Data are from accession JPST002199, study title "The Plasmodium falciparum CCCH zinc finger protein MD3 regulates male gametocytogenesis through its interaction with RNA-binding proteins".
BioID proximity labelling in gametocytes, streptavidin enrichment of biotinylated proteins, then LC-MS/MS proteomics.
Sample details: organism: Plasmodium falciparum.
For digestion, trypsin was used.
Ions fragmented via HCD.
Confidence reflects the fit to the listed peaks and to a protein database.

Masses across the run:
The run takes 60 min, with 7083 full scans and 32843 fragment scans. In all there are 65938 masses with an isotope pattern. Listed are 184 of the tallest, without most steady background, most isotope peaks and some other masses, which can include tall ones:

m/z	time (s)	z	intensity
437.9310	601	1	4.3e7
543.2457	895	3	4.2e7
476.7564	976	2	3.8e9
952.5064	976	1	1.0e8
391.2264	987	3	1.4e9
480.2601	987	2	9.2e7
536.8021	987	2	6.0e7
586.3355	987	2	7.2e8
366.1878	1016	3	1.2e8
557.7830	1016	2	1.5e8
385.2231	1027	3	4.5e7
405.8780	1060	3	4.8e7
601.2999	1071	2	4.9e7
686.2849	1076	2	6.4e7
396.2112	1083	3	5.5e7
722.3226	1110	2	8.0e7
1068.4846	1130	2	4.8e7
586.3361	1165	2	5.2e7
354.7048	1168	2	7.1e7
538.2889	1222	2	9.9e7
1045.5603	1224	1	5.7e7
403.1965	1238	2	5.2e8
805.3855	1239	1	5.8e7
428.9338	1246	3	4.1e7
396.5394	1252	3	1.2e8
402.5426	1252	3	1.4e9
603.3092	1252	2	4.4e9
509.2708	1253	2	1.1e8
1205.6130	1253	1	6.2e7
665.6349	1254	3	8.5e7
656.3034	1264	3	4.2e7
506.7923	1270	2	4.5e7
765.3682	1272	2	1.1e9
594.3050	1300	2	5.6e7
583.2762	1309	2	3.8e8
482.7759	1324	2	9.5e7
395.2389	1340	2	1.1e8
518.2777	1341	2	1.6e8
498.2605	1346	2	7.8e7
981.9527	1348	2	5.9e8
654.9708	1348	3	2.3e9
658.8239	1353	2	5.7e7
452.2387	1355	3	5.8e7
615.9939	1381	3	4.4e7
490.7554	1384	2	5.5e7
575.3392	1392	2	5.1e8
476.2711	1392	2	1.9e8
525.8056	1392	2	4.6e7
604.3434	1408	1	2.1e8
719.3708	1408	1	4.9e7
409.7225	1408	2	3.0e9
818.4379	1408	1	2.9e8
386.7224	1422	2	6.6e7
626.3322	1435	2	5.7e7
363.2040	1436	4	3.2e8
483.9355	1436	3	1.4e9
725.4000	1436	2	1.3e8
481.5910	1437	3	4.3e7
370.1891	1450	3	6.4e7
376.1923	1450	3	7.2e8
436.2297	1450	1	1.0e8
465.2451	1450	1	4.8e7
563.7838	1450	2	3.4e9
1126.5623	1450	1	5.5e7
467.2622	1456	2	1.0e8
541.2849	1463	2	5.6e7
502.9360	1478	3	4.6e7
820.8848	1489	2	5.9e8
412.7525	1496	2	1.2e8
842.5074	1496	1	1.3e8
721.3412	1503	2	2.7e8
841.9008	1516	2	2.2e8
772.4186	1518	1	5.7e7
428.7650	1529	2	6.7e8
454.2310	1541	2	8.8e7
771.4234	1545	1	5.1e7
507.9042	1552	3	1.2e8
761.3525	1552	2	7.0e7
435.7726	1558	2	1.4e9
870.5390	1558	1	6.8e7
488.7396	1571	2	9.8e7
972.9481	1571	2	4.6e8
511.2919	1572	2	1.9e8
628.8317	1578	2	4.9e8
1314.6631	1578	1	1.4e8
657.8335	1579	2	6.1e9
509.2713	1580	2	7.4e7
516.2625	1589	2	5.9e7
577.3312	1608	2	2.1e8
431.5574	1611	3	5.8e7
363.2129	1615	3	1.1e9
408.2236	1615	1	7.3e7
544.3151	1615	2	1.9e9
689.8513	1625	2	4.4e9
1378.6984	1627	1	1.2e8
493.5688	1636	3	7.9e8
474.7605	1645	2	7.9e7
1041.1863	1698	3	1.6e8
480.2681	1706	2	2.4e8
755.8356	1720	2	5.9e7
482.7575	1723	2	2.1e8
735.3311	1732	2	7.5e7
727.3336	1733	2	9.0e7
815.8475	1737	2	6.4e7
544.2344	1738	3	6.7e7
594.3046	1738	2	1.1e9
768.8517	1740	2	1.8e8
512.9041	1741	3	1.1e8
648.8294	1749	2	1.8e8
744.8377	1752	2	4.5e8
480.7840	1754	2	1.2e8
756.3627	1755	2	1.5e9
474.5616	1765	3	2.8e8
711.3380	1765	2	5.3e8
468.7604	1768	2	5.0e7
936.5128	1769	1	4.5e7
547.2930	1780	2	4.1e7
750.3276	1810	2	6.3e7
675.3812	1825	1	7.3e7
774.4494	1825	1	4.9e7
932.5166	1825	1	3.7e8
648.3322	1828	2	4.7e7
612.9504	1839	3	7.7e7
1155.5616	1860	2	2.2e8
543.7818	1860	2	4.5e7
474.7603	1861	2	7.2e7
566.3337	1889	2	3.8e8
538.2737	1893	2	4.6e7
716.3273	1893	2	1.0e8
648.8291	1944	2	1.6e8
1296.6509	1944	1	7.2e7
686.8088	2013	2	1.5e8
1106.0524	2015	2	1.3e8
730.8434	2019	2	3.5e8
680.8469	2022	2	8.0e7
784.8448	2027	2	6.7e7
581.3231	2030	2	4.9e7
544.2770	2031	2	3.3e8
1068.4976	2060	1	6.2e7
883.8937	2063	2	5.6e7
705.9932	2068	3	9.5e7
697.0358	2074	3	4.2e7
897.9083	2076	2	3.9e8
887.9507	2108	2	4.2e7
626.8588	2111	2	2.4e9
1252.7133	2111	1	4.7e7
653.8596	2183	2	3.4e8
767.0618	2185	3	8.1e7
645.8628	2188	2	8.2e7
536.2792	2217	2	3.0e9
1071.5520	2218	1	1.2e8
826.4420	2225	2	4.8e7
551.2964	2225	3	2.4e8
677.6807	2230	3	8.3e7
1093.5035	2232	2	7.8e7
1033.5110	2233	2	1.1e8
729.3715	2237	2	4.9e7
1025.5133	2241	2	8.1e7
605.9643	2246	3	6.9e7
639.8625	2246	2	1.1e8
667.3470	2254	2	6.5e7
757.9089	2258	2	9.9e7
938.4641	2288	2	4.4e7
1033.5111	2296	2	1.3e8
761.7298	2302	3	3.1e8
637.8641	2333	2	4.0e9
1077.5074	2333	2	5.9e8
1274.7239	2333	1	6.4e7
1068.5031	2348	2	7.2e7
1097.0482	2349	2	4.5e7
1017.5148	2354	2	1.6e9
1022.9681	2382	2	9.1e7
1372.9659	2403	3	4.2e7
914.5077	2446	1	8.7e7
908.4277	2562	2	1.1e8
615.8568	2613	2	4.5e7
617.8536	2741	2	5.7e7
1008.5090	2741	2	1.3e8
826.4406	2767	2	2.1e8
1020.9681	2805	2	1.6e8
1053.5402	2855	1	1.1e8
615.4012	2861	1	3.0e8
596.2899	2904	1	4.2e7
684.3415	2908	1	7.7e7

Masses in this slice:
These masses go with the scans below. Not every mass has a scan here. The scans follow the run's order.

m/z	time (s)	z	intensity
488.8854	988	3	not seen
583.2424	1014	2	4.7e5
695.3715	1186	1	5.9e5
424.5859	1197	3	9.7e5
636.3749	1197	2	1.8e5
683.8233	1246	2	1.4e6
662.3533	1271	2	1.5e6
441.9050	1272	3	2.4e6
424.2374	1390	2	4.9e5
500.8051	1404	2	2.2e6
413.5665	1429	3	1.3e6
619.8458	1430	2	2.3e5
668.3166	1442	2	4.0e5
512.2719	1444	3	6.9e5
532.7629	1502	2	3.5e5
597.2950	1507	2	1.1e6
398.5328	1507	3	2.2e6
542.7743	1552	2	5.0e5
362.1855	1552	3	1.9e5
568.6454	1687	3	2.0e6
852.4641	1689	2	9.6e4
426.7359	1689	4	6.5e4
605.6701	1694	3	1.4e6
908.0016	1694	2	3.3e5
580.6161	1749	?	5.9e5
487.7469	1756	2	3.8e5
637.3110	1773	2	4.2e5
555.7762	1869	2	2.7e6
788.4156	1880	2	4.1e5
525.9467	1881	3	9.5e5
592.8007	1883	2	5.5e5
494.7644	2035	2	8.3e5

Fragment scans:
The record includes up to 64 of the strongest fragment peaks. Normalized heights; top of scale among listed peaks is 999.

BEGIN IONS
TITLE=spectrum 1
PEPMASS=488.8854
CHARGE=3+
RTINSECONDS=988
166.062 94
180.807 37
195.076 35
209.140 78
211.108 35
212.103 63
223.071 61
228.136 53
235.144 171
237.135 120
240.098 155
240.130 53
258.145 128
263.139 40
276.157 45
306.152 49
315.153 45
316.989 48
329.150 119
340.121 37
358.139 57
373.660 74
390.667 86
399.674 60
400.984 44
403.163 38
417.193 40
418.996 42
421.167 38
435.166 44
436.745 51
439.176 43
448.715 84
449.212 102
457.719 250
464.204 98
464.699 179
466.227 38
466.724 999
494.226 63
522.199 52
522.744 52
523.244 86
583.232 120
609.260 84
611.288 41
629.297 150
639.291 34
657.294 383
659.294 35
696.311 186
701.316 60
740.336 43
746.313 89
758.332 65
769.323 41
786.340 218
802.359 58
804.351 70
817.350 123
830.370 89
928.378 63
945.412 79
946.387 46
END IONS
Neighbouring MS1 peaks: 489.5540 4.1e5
Peaks accounted for:
mz,ion
276.157,y(2) +EK
494.226,y(4) +SM
609.260,y(5) +D
746.313,y(6) +H
373.660,y(6)²⁺
817.350,y(7) +A
945.412,y(8) +Q
522.744,y(9)²⁺ +V
421.167,b(3) +EQY
258.145,y(2)-H2O
928.378,y(8)-NH3
464.204,y(8)-H2O²⁺
464.699,y(8)-NH3²⁺
659.294,y(11)-H2O²⁺
240.098,b(2)-H2O
403.163,b(3)-H2O
701.316,b(6)-H2O
Plausible peptides:
1) EQYVQAHDSMEK (0.99)

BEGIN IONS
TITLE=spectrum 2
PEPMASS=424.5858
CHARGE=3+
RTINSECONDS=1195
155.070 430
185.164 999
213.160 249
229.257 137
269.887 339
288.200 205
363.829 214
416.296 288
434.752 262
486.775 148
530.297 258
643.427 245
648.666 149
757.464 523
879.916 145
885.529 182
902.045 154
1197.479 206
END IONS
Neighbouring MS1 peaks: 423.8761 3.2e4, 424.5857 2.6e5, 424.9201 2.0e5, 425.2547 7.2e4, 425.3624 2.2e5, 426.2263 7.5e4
Peaks accounted for:
mz,ion
416.296,y(3) +LRK
643.427,y(5) +NI
757.464,y(6) +N
885.529,y(7) +Q
486.775,y(8)²⁺ +S
530.297,y(9)²⁺ +S
213.160,b(2) +VI
434.752,y(7)-NH3²⁺
185.164,a(2)
Plausible peptides:
1) VISSQNNILRK (0.99)

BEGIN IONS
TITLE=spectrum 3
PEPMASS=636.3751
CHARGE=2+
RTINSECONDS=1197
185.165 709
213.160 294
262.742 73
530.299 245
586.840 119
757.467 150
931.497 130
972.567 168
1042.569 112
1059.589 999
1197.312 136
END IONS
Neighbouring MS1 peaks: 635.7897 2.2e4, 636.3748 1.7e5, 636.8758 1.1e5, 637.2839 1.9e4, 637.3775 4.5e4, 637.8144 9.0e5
The same neutral mass as scan 2, in a different charge state and at about the same time. Recurring here: that scan's b(2), y(6) and y(9)²⁺.
Peaks accounted for:
mz,ion
757.467,y(6)
972.567,y(8) +SQ
1059.589,y(9) +S
530.299,y(9)²⁺
586.840,y(10)²⁺ +I
213.160,b(2) +VI
1042.569,y(9)-NH3
185.165,a(2)
Plausible peptides:
1) VISSQNNILRK (0.90)

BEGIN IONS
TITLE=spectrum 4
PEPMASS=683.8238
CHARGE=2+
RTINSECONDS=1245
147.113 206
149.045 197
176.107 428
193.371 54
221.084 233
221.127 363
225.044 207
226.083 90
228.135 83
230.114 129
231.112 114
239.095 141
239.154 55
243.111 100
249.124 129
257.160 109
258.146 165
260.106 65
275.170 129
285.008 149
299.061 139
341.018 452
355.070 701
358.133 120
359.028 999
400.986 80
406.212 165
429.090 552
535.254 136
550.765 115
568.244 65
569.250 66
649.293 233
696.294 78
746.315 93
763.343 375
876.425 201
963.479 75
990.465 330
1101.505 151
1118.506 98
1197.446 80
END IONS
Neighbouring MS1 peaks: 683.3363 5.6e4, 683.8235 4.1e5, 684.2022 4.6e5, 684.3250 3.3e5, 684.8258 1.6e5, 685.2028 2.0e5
Peaks accounted for:
mz,ion
147.113,y(1) +K
275.170,y(2) +Q
406.212,y(3) +M
535.254,y(4) +E
649.293,y(5) +N
763.343,y(6) +N
876.425,y(7) +L
990.465,y(8) +N
249.124,b(2) +FT
257.160,y(2)-H2O
258.146,y(2)-NH3
746.315,y(6)-NH3
1101.505,y(9)-NH3
550.765,y(9)-H2O²⁺
231.112,b(2)-H2O
221.127,a(2)
358.133,internal NNE
Plausible peptides:
1) FTQNLNNEMQK (0.99)

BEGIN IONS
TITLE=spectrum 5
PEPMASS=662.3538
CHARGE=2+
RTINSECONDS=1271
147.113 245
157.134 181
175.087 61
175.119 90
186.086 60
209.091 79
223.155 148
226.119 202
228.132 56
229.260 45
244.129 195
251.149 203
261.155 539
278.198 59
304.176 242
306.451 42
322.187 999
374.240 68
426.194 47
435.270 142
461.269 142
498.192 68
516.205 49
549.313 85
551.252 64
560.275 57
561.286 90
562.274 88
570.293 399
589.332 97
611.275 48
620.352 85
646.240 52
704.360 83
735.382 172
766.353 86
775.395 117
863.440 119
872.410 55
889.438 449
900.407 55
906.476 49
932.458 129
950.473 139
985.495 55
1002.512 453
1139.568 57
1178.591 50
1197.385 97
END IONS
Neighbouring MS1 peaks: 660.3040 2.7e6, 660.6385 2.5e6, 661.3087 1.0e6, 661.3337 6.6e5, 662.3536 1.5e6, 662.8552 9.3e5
Peaks accounted for:
mz,ion
147.113,y(1) +K
261.155,y(2) +N
374.240,y(3) +I
461.269,y(4) +S
589.332,y(5) +Q
704.360,y(6) +D
775.395,y(7) +A
889.438,y(8) +N
1002.512,y(9) +L
1139.568,y(10) +H
570.293,y(10)²⁺
322.187,b(3) +ALH
435.270,b(4) +L
549.313,b(5) +N
620.352,b(6) +A
735.382,b(7) +D
863.440,b(8) +Q
950.473,b(9) +S
244.129,y(2)-NH3
872.410,y(8)-NH3
985.495,y(9)-NH3
561.286,y(10)-H2O²⁺
304.176,b(3)-H2O
932.458,b(9)-H2O
157.134,a(2)
186.086,internal NA
223.155,internal LH-CO
251.149,internal LH
Plausible peptides:
1) ALHLNADQSINK (0.99)

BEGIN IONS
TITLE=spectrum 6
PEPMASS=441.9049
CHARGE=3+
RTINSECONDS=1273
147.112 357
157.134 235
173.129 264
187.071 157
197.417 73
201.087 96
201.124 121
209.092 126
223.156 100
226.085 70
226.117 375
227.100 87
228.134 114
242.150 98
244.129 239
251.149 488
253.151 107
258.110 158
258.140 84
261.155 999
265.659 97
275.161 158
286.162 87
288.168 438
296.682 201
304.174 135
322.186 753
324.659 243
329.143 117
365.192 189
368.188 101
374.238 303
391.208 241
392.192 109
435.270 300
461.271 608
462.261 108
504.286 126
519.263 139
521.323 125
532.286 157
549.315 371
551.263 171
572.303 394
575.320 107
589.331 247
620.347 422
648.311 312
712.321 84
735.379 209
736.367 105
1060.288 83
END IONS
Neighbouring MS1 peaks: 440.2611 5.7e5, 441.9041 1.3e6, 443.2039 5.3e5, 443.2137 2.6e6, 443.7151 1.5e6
The same neutral mass as scan 5, at another charge and at about the same time. Recurring here: that scan's b(5), b(6), b(7), y(1), y(2), y(3), y(4) and y(5).
Peaks accounted for:
mz,ion
147.112,y(1) +K
261.155,y(2) +N
374.238,y(3) +I
461.271,y(4) +S
589.331,y(5) +Q
322.186,b(3) +ALH
435.270,b(4) +L
549.315,b(5) +N
275.161,b(5)²⁺
620.347,b(6) +A
735.379,b(7) +D
368.188,b(7)²⁺
532.286,b(10)²⁺ +QSI
244.129,y(2)-NH3
572.303,y(5)-NH3
286.162,y(5)-H2O²⁺
304.174,b(3)-H2O
157.134,a(2)
173.129,internal SI-CO
187.071,internal AD
201.124,internal SI
223.156,internal LH-CO
228.134,internal LN
251.149,internal LH
365.192,internal HLN
Plausible peptides:
1) ALHLNADQSINK (0.99)

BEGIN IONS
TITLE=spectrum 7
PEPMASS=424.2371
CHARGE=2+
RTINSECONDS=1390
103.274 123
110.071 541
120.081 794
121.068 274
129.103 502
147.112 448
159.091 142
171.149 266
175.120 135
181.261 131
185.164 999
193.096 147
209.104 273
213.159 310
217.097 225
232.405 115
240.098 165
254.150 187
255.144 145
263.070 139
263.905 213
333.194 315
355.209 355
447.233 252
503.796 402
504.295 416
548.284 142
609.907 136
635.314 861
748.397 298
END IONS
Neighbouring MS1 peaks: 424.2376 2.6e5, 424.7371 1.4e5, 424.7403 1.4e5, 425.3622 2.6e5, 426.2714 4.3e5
Peaks accounted for:
mz,ion
147.112,y(1) +K
333.194,y(2) +W
447.233,y(3) +N
548.284,y(4) +T
635.314,y(5) +S
748.397,y(6) +L
213.159,b(2) +VL
129.103,y(1)-H2O
185.164,a(2)
159.091,imm. W
Plausible peptides:
1) VLSTNWK (0.99)

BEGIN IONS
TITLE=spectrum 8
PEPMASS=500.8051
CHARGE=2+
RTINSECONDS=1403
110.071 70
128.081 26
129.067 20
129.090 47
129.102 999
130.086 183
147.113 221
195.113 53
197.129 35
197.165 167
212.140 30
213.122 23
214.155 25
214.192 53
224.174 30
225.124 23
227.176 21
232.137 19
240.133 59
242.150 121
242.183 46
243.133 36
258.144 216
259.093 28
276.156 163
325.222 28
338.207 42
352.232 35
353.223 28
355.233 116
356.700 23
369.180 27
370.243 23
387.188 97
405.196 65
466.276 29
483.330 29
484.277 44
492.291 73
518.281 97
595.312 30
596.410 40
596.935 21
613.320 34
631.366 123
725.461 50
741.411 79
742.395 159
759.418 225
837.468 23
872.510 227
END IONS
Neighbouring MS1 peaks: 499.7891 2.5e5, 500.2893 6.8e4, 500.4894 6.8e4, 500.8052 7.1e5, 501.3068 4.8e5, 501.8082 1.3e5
Peaks accounted for:
mz,ion
147.113,y(1) +K
276.156,y(2) +E
405.196,y(3) +E
518.281,y(4) +L
631.366,y(5) +L
759.418,y(6) +Q
872.510,y(7) +I
242.183,b(2) +KI
370.243,b(3) +Q
483.330,b(4) +L
596.410,b(5) +L
725.461,b(6) +E
129.102,y(1)-H2O
130.086,y(1)-NH3
258.144,y(2)-H2O
387.188,y(3)-H2O
741.411,y(6)-H2O
742.395,y(6)-NH3
224.174,b(2)-H2O
352.232,b(3)-H2O
353.223,b(3)-NH3
837.468,b(7)-NH3
214.192,a(2)
492.291,precursor-NH3²⁺
214.155,internal IQ-CO
225.124,internal LE-H2O
227.176,internal LL
242.150,internal IQ
243.133,internal LE
259.093,internal EE
355.233,internal IQL
484.277,internal QLLE
Plausible peptides:
1) KIQLLEEK (0.99)

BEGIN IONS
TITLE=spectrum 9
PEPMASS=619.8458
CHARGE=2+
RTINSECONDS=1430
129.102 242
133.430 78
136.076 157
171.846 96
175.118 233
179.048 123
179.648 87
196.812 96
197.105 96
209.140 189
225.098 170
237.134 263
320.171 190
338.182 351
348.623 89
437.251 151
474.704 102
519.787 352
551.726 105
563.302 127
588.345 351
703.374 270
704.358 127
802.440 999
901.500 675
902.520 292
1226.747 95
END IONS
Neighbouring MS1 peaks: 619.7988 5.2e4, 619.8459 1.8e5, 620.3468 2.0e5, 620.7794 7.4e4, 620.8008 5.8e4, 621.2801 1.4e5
Peaks accounted for:
mz,ion
175.118,y(1) +R
588.345,y(5)
703.374,y(6) +D
802.440,y(7) +V
901.500,y(8) +V
519.787,y(9)²⁺ +H
563.302,y(10)²⁺ +S
338.182,b(3) +ISH
437.251,b(4) +V
320.171,b(3)-H2O
197.105,internal SH-CO
209.140,internal HV-CO
225.098,internal SH
237.134,internal HV
Plausible peptides:
1) ISHVVDINSVR (0.99)

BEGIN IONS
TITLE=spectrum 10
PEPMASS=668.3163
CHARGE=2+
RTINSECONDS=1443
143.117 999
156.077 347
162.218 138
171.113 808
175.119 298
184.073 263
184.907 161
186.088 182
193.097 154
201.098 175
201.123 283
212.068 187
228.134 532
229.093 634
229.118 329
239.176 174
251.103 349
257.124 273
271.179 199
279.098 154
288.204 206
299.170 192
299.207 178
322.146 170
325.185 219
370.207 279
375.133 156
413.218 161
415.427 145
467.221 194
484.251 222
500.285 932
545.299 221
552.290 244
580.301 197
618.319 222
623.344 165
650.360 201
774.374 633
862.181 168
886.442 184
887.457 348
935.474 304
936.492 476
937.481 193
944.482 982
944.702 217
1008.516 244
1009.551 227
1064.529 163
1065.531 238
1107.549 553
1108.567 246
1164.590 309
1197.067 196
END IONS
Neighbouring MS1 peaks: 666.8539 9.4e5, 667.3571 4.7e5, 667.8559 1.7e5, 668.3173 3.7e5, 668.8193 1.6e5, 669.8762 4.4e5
Peaks accounted for:
mz,ion
175.119,y(1) +R
288.204,y(2) +L
545.299,y(4) +QE
774.374,y(6) +ND
887.457,y(7) +L
944.482,y(8) +G
1107.549,y(9) +Y
229.093,b(2) +NN
271.179,y(2)-NH3
212.068,b(2)-NH3
375.133,b(3)-NH3
201.098,a(2)
Plausible peptides:
1) NNYGLNDQELR (0.99)

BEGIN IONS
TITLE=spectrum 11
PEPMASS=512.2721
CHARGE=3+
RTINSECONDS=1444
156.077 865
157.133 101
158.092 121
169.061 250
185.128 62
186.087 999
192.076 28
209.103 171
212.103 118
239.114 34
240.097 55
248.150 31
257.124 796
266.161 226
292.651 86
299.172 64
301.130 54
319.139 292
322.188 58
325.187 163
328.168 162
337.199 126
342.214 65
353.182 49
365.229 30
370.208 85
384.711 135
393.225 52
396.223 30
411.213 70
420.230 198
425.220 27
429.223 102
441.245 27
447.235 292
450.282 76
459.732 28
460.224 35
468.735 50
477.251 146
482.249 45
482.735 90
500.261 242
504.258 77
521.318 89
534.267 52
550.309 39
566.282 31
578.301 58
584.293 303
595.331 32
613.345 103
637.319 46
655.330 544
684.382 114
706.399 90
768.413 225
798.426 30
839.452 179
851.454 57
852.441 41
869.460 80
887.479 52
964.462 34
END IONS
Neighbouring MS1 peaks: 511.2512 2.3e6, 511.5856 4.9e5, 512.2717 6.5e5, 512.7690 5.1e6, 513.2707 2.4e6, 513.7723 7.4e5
Peaks accounted for: none made
Plausible peptides: no confident match

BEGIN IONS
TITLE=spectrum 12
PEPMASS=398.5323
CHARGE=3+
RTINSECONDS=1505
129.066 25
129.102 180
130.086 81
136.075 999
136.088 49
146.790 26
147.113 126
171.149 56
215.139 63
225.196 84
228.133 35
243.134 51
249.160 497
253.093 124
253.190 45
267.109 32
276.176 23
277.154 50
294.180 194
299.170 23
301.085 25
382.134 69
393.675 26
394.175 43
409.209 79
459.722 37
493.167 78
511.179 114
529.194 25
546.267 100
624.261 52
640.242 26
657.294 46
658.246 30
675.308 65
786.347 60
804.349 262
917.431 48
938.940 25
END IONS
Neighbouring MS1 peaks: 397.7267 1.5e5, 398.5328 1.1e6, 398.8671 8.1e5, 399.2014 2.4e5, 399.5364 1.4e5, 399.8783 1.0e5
Peaks accounted for:
mz,ion
147.113,y(1) +K
294.180,y(2) +F
409.209,y(3) +D
546.267,y(4) +H
675.308,y(5) +E
804.349,y(6) +E
917.431,y(7) +I
277.154,b(2) +LY
129.102,y(1)-H2O
130.086,y(1)-NH3
657.294,y(5)-H2O
786.347,y(6)-H2O
393.675,y(6)-H2O²⁺
249.160,a(2)
215.139,internal IE-CO
243.134,internal IE
253.093,internal HD
267.109,internal EH
382.134,internal EHD
511.179,internal EEHD
136.075,imm. Y
Plausible peptides:
1) LYIEEHDFK (0.99)

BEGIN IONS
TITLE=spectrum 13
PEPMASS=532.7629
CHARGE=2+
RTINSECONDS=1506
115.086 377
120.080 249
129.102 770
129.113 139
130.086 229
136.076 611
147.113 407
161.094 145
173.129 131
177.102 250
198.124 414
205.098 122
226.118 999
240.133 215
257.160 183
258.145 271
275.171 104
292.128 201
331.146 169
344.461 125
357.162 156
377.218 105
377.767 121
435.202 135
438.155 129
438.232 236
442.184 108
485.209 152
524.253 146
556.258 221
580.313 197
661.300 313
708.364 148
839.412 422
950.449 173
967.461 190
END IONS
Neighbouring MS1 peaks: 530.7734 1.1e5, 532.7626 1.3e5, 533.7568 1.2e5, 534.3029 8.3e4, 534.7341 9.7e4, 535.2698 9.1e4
Peaks accounted for:
mz,ion
147.113,y(1) +K
275.171,y(2) +Q
438.232,y(3) +Y
580.313,y(5) +AA
708.364,y(6) +Q
839.412,y(7) +M
967.461,y(8) +Q
226.118,b(2) +PQ
357.162,b(3) +M
485.209,b(4) +Q
556.258,b(5) +A
129.102,y(1)-H2O
130.086,y(1)-NH3
257.160,y(2)-H2O
258.145,y(2)-NH3
950.449,y(8)-NH3
198.124,a(2)
524.253,precursor-NH3²⁺
292.128,internal YQ
136.076,imm. Y
Plausible peptides:
1) PQMQAAYQK (0.99)

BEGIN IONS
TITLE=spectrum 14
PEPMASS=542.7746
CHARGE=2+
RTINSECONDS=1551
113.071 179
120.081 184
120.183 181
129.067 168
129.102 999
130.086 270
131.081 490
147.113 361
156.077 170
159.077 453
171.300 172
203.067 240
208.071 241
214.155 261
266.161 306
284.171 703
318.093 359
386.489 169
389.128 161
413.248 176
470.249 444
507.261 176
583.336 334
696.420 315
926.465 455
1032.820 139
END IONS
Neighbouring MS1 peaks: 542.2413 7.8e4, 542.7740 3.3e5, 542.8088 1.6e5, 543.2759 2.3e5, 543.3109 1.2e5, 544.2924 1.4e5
Peaks accounted for:
mz,ion
147.113,y(1) +K
284.171,y(2) +H
470.249,y(3) +W
583.336,y(4) +L
696.420,y(5) +L
926.465,y(7) +DD
507.261,y(8)²⁺ +S
159.077,b(2) +AS
389.128,b(4) +DD
129.102,y(1)-H2O
130.086,y(1)-NH3
266.161,y(2)-H2O
131.081,a(2)
203.067,internal SD
318.093,internal SDD
Plausible peptides:
1) ASDDLLWHK (0.99)

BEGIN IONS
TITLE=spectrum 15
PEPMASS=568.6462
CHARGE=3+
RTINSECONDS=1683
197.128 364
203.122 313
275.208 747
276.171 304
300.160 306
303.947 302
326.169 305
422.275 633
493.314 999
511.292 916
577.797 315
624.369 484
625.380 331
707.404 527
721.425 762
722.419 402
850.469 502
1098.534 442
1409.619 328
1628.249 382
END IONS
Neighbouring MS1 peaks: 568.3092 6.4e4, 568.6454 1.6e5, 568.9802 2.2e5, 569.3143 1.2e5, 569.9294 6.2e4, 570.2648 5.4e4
Peaks accounted for:
mz,ion
275.208,y(2) +KK
422.275,y(3) +F
493.314,y(4) +A
721.425,y(6) +DI
850.469,y(7) +E
511.292,b(5)
624.369,b(6) +L
1098.534,b(10)
707.404,b(7)-H2O
197.128,internal PV
276.171,internal FK
326.169,internal PVE
Plausible peptides:
1) KGPVELTEEDIAFKK (0.99)

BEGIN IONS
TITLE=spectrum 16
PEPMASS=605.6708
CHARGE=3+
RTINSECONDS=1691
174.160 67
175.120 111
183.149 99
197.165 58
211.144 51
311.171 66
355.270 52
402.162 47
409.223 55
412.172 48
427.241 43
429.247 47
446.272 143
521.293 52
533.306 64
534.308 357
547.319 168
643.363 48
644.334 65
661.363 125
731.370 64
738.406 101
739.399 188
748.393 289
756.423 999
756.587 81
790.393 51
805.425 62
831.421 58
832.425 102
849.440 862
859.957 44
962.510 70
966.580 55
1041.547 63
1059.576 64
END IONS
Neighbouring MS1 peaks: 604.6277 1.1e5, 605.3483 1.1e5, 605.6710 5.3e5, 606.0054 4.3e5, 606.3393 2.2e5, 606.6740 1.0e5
Peaks accounted for:
mz,ion
175.120,y(1) +R
446.272,y(4) +GTI
547.319,y(5) +T
661.363,y(6) +N
748.393,y(7) +S
849.440,y(8) +T
1059.576,y(10) +PL
355.270,b(3) +KLI
756.423,b(7)
427.241,b(8)²⁺ +P
534.308,b(10)²⁺ +LT
429.247,y(4)-NH3
644.334,y(6)-NH3
731.370,y(7)-NH3
739.399,b(7)-NH3
183.149,internal PL-CO
211.144,internal PL
402.162,internal GETN
Plausible peptides:
1) KLIGETNPLTSNTGTIR (0.99)

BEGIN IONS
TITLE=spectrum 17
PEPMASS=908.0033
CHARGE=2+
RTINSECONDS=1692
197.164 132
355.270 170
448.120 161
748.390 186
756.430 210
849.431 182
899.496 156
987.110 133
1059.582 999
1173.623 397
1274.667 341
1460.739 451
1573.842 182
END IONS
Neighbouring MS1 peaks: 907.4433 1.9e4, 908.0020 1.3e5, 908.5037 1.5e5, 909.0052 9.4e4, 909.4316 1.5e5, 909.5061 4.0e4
Same neutral mass as scan 16, in a different charge state and at about the same time. The peaks in common include scan 16's b(3), b(7), y(7), y(8) and y(10).
Peaks accounted for:
mz,ion
748.390,y(7)
849.431,y(8) +T
1059.582,y(10) +PL
1173.623,y(11) +N
1274.667,y(12) +T
1460.739,y(14) +GE
1573.842,y(15) +I
355.270,b(3) +KLI
756.430,b(7)
899.496,precursor-NH3²⁺
Plausible peptides:
1) KLIGETNPLTSNTGTIR (0.90)

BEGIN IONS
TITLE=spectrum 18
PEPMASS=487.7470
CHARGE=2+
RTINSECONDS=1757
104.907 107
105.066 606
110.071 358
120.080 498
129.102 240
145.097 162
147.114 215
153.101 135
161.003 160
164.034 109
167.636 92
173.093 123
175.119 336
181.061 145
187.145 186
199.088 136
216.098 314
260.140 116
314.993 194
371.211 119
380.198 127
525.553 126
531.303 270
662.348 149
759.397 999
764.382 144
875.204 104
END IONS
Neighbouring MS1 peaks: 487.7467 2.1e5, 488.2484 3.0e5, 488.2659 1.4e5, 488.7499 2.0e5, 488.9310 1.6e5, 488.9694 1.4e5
Peaks accounted for:
mz,ion
175.119,y(1) +R
531.303,y(4) +GLW
662.348,y(5) +M
759.397,y(6) +P
380.198,y(6)²⁺
216.098,b(2) +SQ
Plausible peptides:
1) SQPMGLWR (0.80)

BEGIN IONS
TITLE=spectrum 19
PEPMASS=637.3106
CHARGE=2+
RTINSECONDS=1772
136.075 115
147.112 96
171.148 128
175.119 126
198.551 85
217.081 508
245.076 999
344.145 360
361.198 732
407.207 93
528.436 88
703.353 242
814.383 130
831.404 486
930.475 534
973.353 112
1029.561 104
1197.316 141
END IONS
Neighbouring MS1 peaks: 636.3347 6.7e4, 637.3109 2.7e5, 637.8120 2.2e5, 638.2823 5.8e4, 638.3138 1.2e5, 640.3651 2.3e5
Peaks accounted for:
mz,ion
175.119,y(1) +R
361.198,y(2) +W
703.353,y(5) +NID
831.404,y(6) +Q
930.475,y(7) +V
245.076,b(2) +DE
344.145,b(3) +V
814.383,y(6)-NH3
407.207,y(6)-H2O²⁺
217.081,a(2)
Plausible peptides:
1) DEVVQNIDWR (0.99)

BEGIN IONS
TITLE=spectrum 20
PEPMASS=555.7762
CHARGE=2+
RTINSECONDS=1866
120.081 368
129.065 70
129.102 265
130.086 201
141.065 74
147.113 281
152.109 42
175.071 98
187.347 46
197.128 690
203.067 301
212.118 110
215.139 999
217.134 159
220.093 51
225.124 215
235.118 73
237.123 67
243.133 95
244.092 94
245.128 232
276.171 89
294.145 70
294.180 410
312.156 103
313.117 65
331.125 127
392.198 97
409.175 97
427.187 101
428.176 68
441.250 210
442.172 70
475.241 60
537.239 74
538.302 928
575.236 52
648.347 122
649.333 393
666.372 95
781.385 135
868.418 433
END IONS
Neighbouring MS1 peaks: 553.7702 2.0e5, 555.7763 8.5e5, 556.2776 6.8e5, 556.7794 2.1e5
Peaks accounted for:
mz,ion
147.113,y(1) +K
294.180,y(2) +F
441.250,y(3) +F
538.302,y(4) +P
781.385,y(6) +DQ
868.418,y(7) +S
243.133,b(2) +EL
129.102,y(1)-H2O
130.086,y(1)-NH3
276.171,y(2)-H2O
649.333,y(5)-NH3
225.124,b(2)-H2O
312.156,b(3)-H2O
427.187,b(4)-H2O
215.139,a(2)
175.071,internal SD-CO
203.067,internal SD
217.134,internal PF-CO
244.092,internal DQ
245.128,internal PF
331.125,internal SDQ
392.198,internal PFF
428.176,internal SDQP
120.081,imm. F
Plausible peptides:
1) ELSDQPFFK (0.99)

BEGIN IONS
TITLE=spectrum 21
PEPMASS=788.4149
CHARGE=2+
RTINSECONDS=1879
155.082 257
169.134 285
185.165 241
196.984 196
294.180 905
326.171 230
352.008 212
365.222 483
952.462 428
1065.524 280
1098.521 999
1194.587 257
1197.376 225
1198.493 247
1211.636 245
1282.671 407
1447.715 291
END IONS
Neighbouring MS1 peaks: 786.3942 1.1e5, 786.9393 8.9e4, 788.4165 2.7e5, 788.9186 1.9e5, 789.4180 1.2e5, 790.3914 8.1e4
Against scan 15, the neutral mass is about 128.10 Da lighter. The peaks in common include scan 15's b(10). Shifted by that mass: scan 15's y(3) to 294.180 (y(2) here), y(4) to 365.222 (y(3) here).
Peaks accounted for:
mz,ion
294.180,y(2) +FK
365.222,y(3) +A
952.462,y(8)
1194.587,y(10) +EL
1447.715,y(13) +GPV
1098.521,b(10)
1211.636,b(11) +I
1282.671,b(12) +A
155.082,internal GP
326.171,internal PVE
Plausible peptides:
1) KGPVELTEEDIAFK (0.90)

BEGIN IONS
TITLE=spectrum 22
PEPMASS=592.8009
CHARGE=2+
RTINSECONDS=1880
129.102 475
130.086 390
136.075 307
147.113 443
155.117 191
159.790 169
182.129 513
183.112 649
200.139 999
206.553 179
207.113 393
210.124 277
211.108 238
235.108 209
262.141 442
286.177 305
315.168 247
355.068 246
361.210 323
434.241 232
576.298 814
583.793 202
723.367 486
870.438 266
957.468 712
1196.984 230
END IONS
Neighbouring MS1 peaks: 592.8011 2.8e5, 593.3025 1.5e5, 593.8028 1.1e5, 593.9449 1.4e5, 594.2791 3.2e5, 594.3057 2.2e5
Peaks accounted for:
mz,ion
147.113,y(1) +K
262.141,y(2) +D
361.210,y(3) +V
576.298,y(5) +SQ
723.367,y(6) +F
870.438,y(7) +F
957.468,y(8) +S
315.168,b(3) +QVS
129.102,y(1)-H2O
130.086,y(1)-NH3
210.124,b(2)-H2O
211.108,b(2)-NH3
200.139,a(2)
583.793,precursor-H2O²⁺
207.113,internal SF-CO
235.108,internal SF
Plausible peptides:
1) QVSFFSQVDK (0.99)

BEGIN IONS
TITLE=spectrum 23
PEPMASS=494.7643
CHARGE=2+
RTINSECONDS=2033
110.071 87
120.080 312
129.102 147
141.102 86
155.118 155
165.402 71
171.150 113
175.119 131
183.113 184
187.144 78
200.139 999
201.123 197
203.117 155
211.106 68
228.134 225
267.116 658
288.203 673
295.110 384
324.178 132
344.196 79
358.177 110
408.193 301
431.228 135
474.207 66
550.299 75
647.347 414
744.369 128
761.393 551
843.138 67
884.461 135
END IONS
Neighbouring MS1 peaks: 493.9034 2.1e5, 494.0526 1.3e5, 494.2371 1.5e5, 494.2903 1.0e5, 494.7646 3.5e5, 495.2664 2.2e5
Peaks accounted for:
mz,ion
175.119,y(1) +R
288.203,y(2) +I
550.299,y(4) +FD
647.347,y(5) +P
324.178,y(5)²⁺
761.393,y(6) +N
228.134,b(2) +NI
744.369,y(6)-NH3
211.106,b(2)-NH3
200.139,a(2)
120.080,imm. F
Plausible peptides:
1) NINPFDIR (0.99)

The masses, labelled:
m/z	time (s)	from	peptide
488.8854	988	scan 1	EQYVQAHDSMEK
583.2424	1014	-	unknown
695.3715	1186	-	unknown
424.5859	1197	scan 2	VISSQNNILRK
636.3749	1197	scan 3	VISSQNNILRK
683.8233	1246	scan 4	FTQNLNNEMQK
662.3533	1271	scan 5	ALHLNADQSINK
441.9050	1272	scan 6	ALHLNADQSINK
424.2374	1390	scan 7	VLSTNWK
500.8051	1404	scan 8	KIQLLEEK
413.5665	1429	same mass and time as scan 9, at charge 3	ISHVVDINSVR
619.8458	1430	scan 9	ISHVVDINSVR
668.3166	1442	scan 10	NNYGLNDQELR
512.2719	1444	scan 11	unknown
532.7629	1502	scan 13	PQMQAAYQK
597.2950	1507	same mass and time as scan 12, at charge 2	LYIEEHDFK
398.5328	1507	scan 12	LYIEEHDFK
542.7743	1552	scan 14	ASDDLLWHK
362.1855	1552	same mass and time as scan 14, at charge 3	ASDDLLWHK
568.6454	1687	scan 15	KGPVELTEEDIAFKK
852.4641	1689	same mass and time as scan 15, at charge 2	KGPVELTEEDIAFKK
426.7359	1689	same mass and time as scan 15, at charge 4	KGPVELTEEDIAFKK
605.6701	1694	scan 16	KLIGETNPLTSNTGTIR
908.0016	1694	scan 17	KLIGETNPLTSNTGTIR
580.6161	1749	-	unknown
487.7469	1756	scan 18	SQPMGLWR (uncertain)
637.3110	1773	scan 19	DEVVQNIDWR
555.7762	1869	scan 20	ELSDQPFFK
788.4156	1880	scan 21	KGPVELTEEDIAFK
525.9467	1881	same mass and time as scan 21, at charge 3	KGPVELTEEDIAFK
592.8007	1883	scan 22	QVSFFSQVDK
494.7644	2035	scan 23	NINPFDIR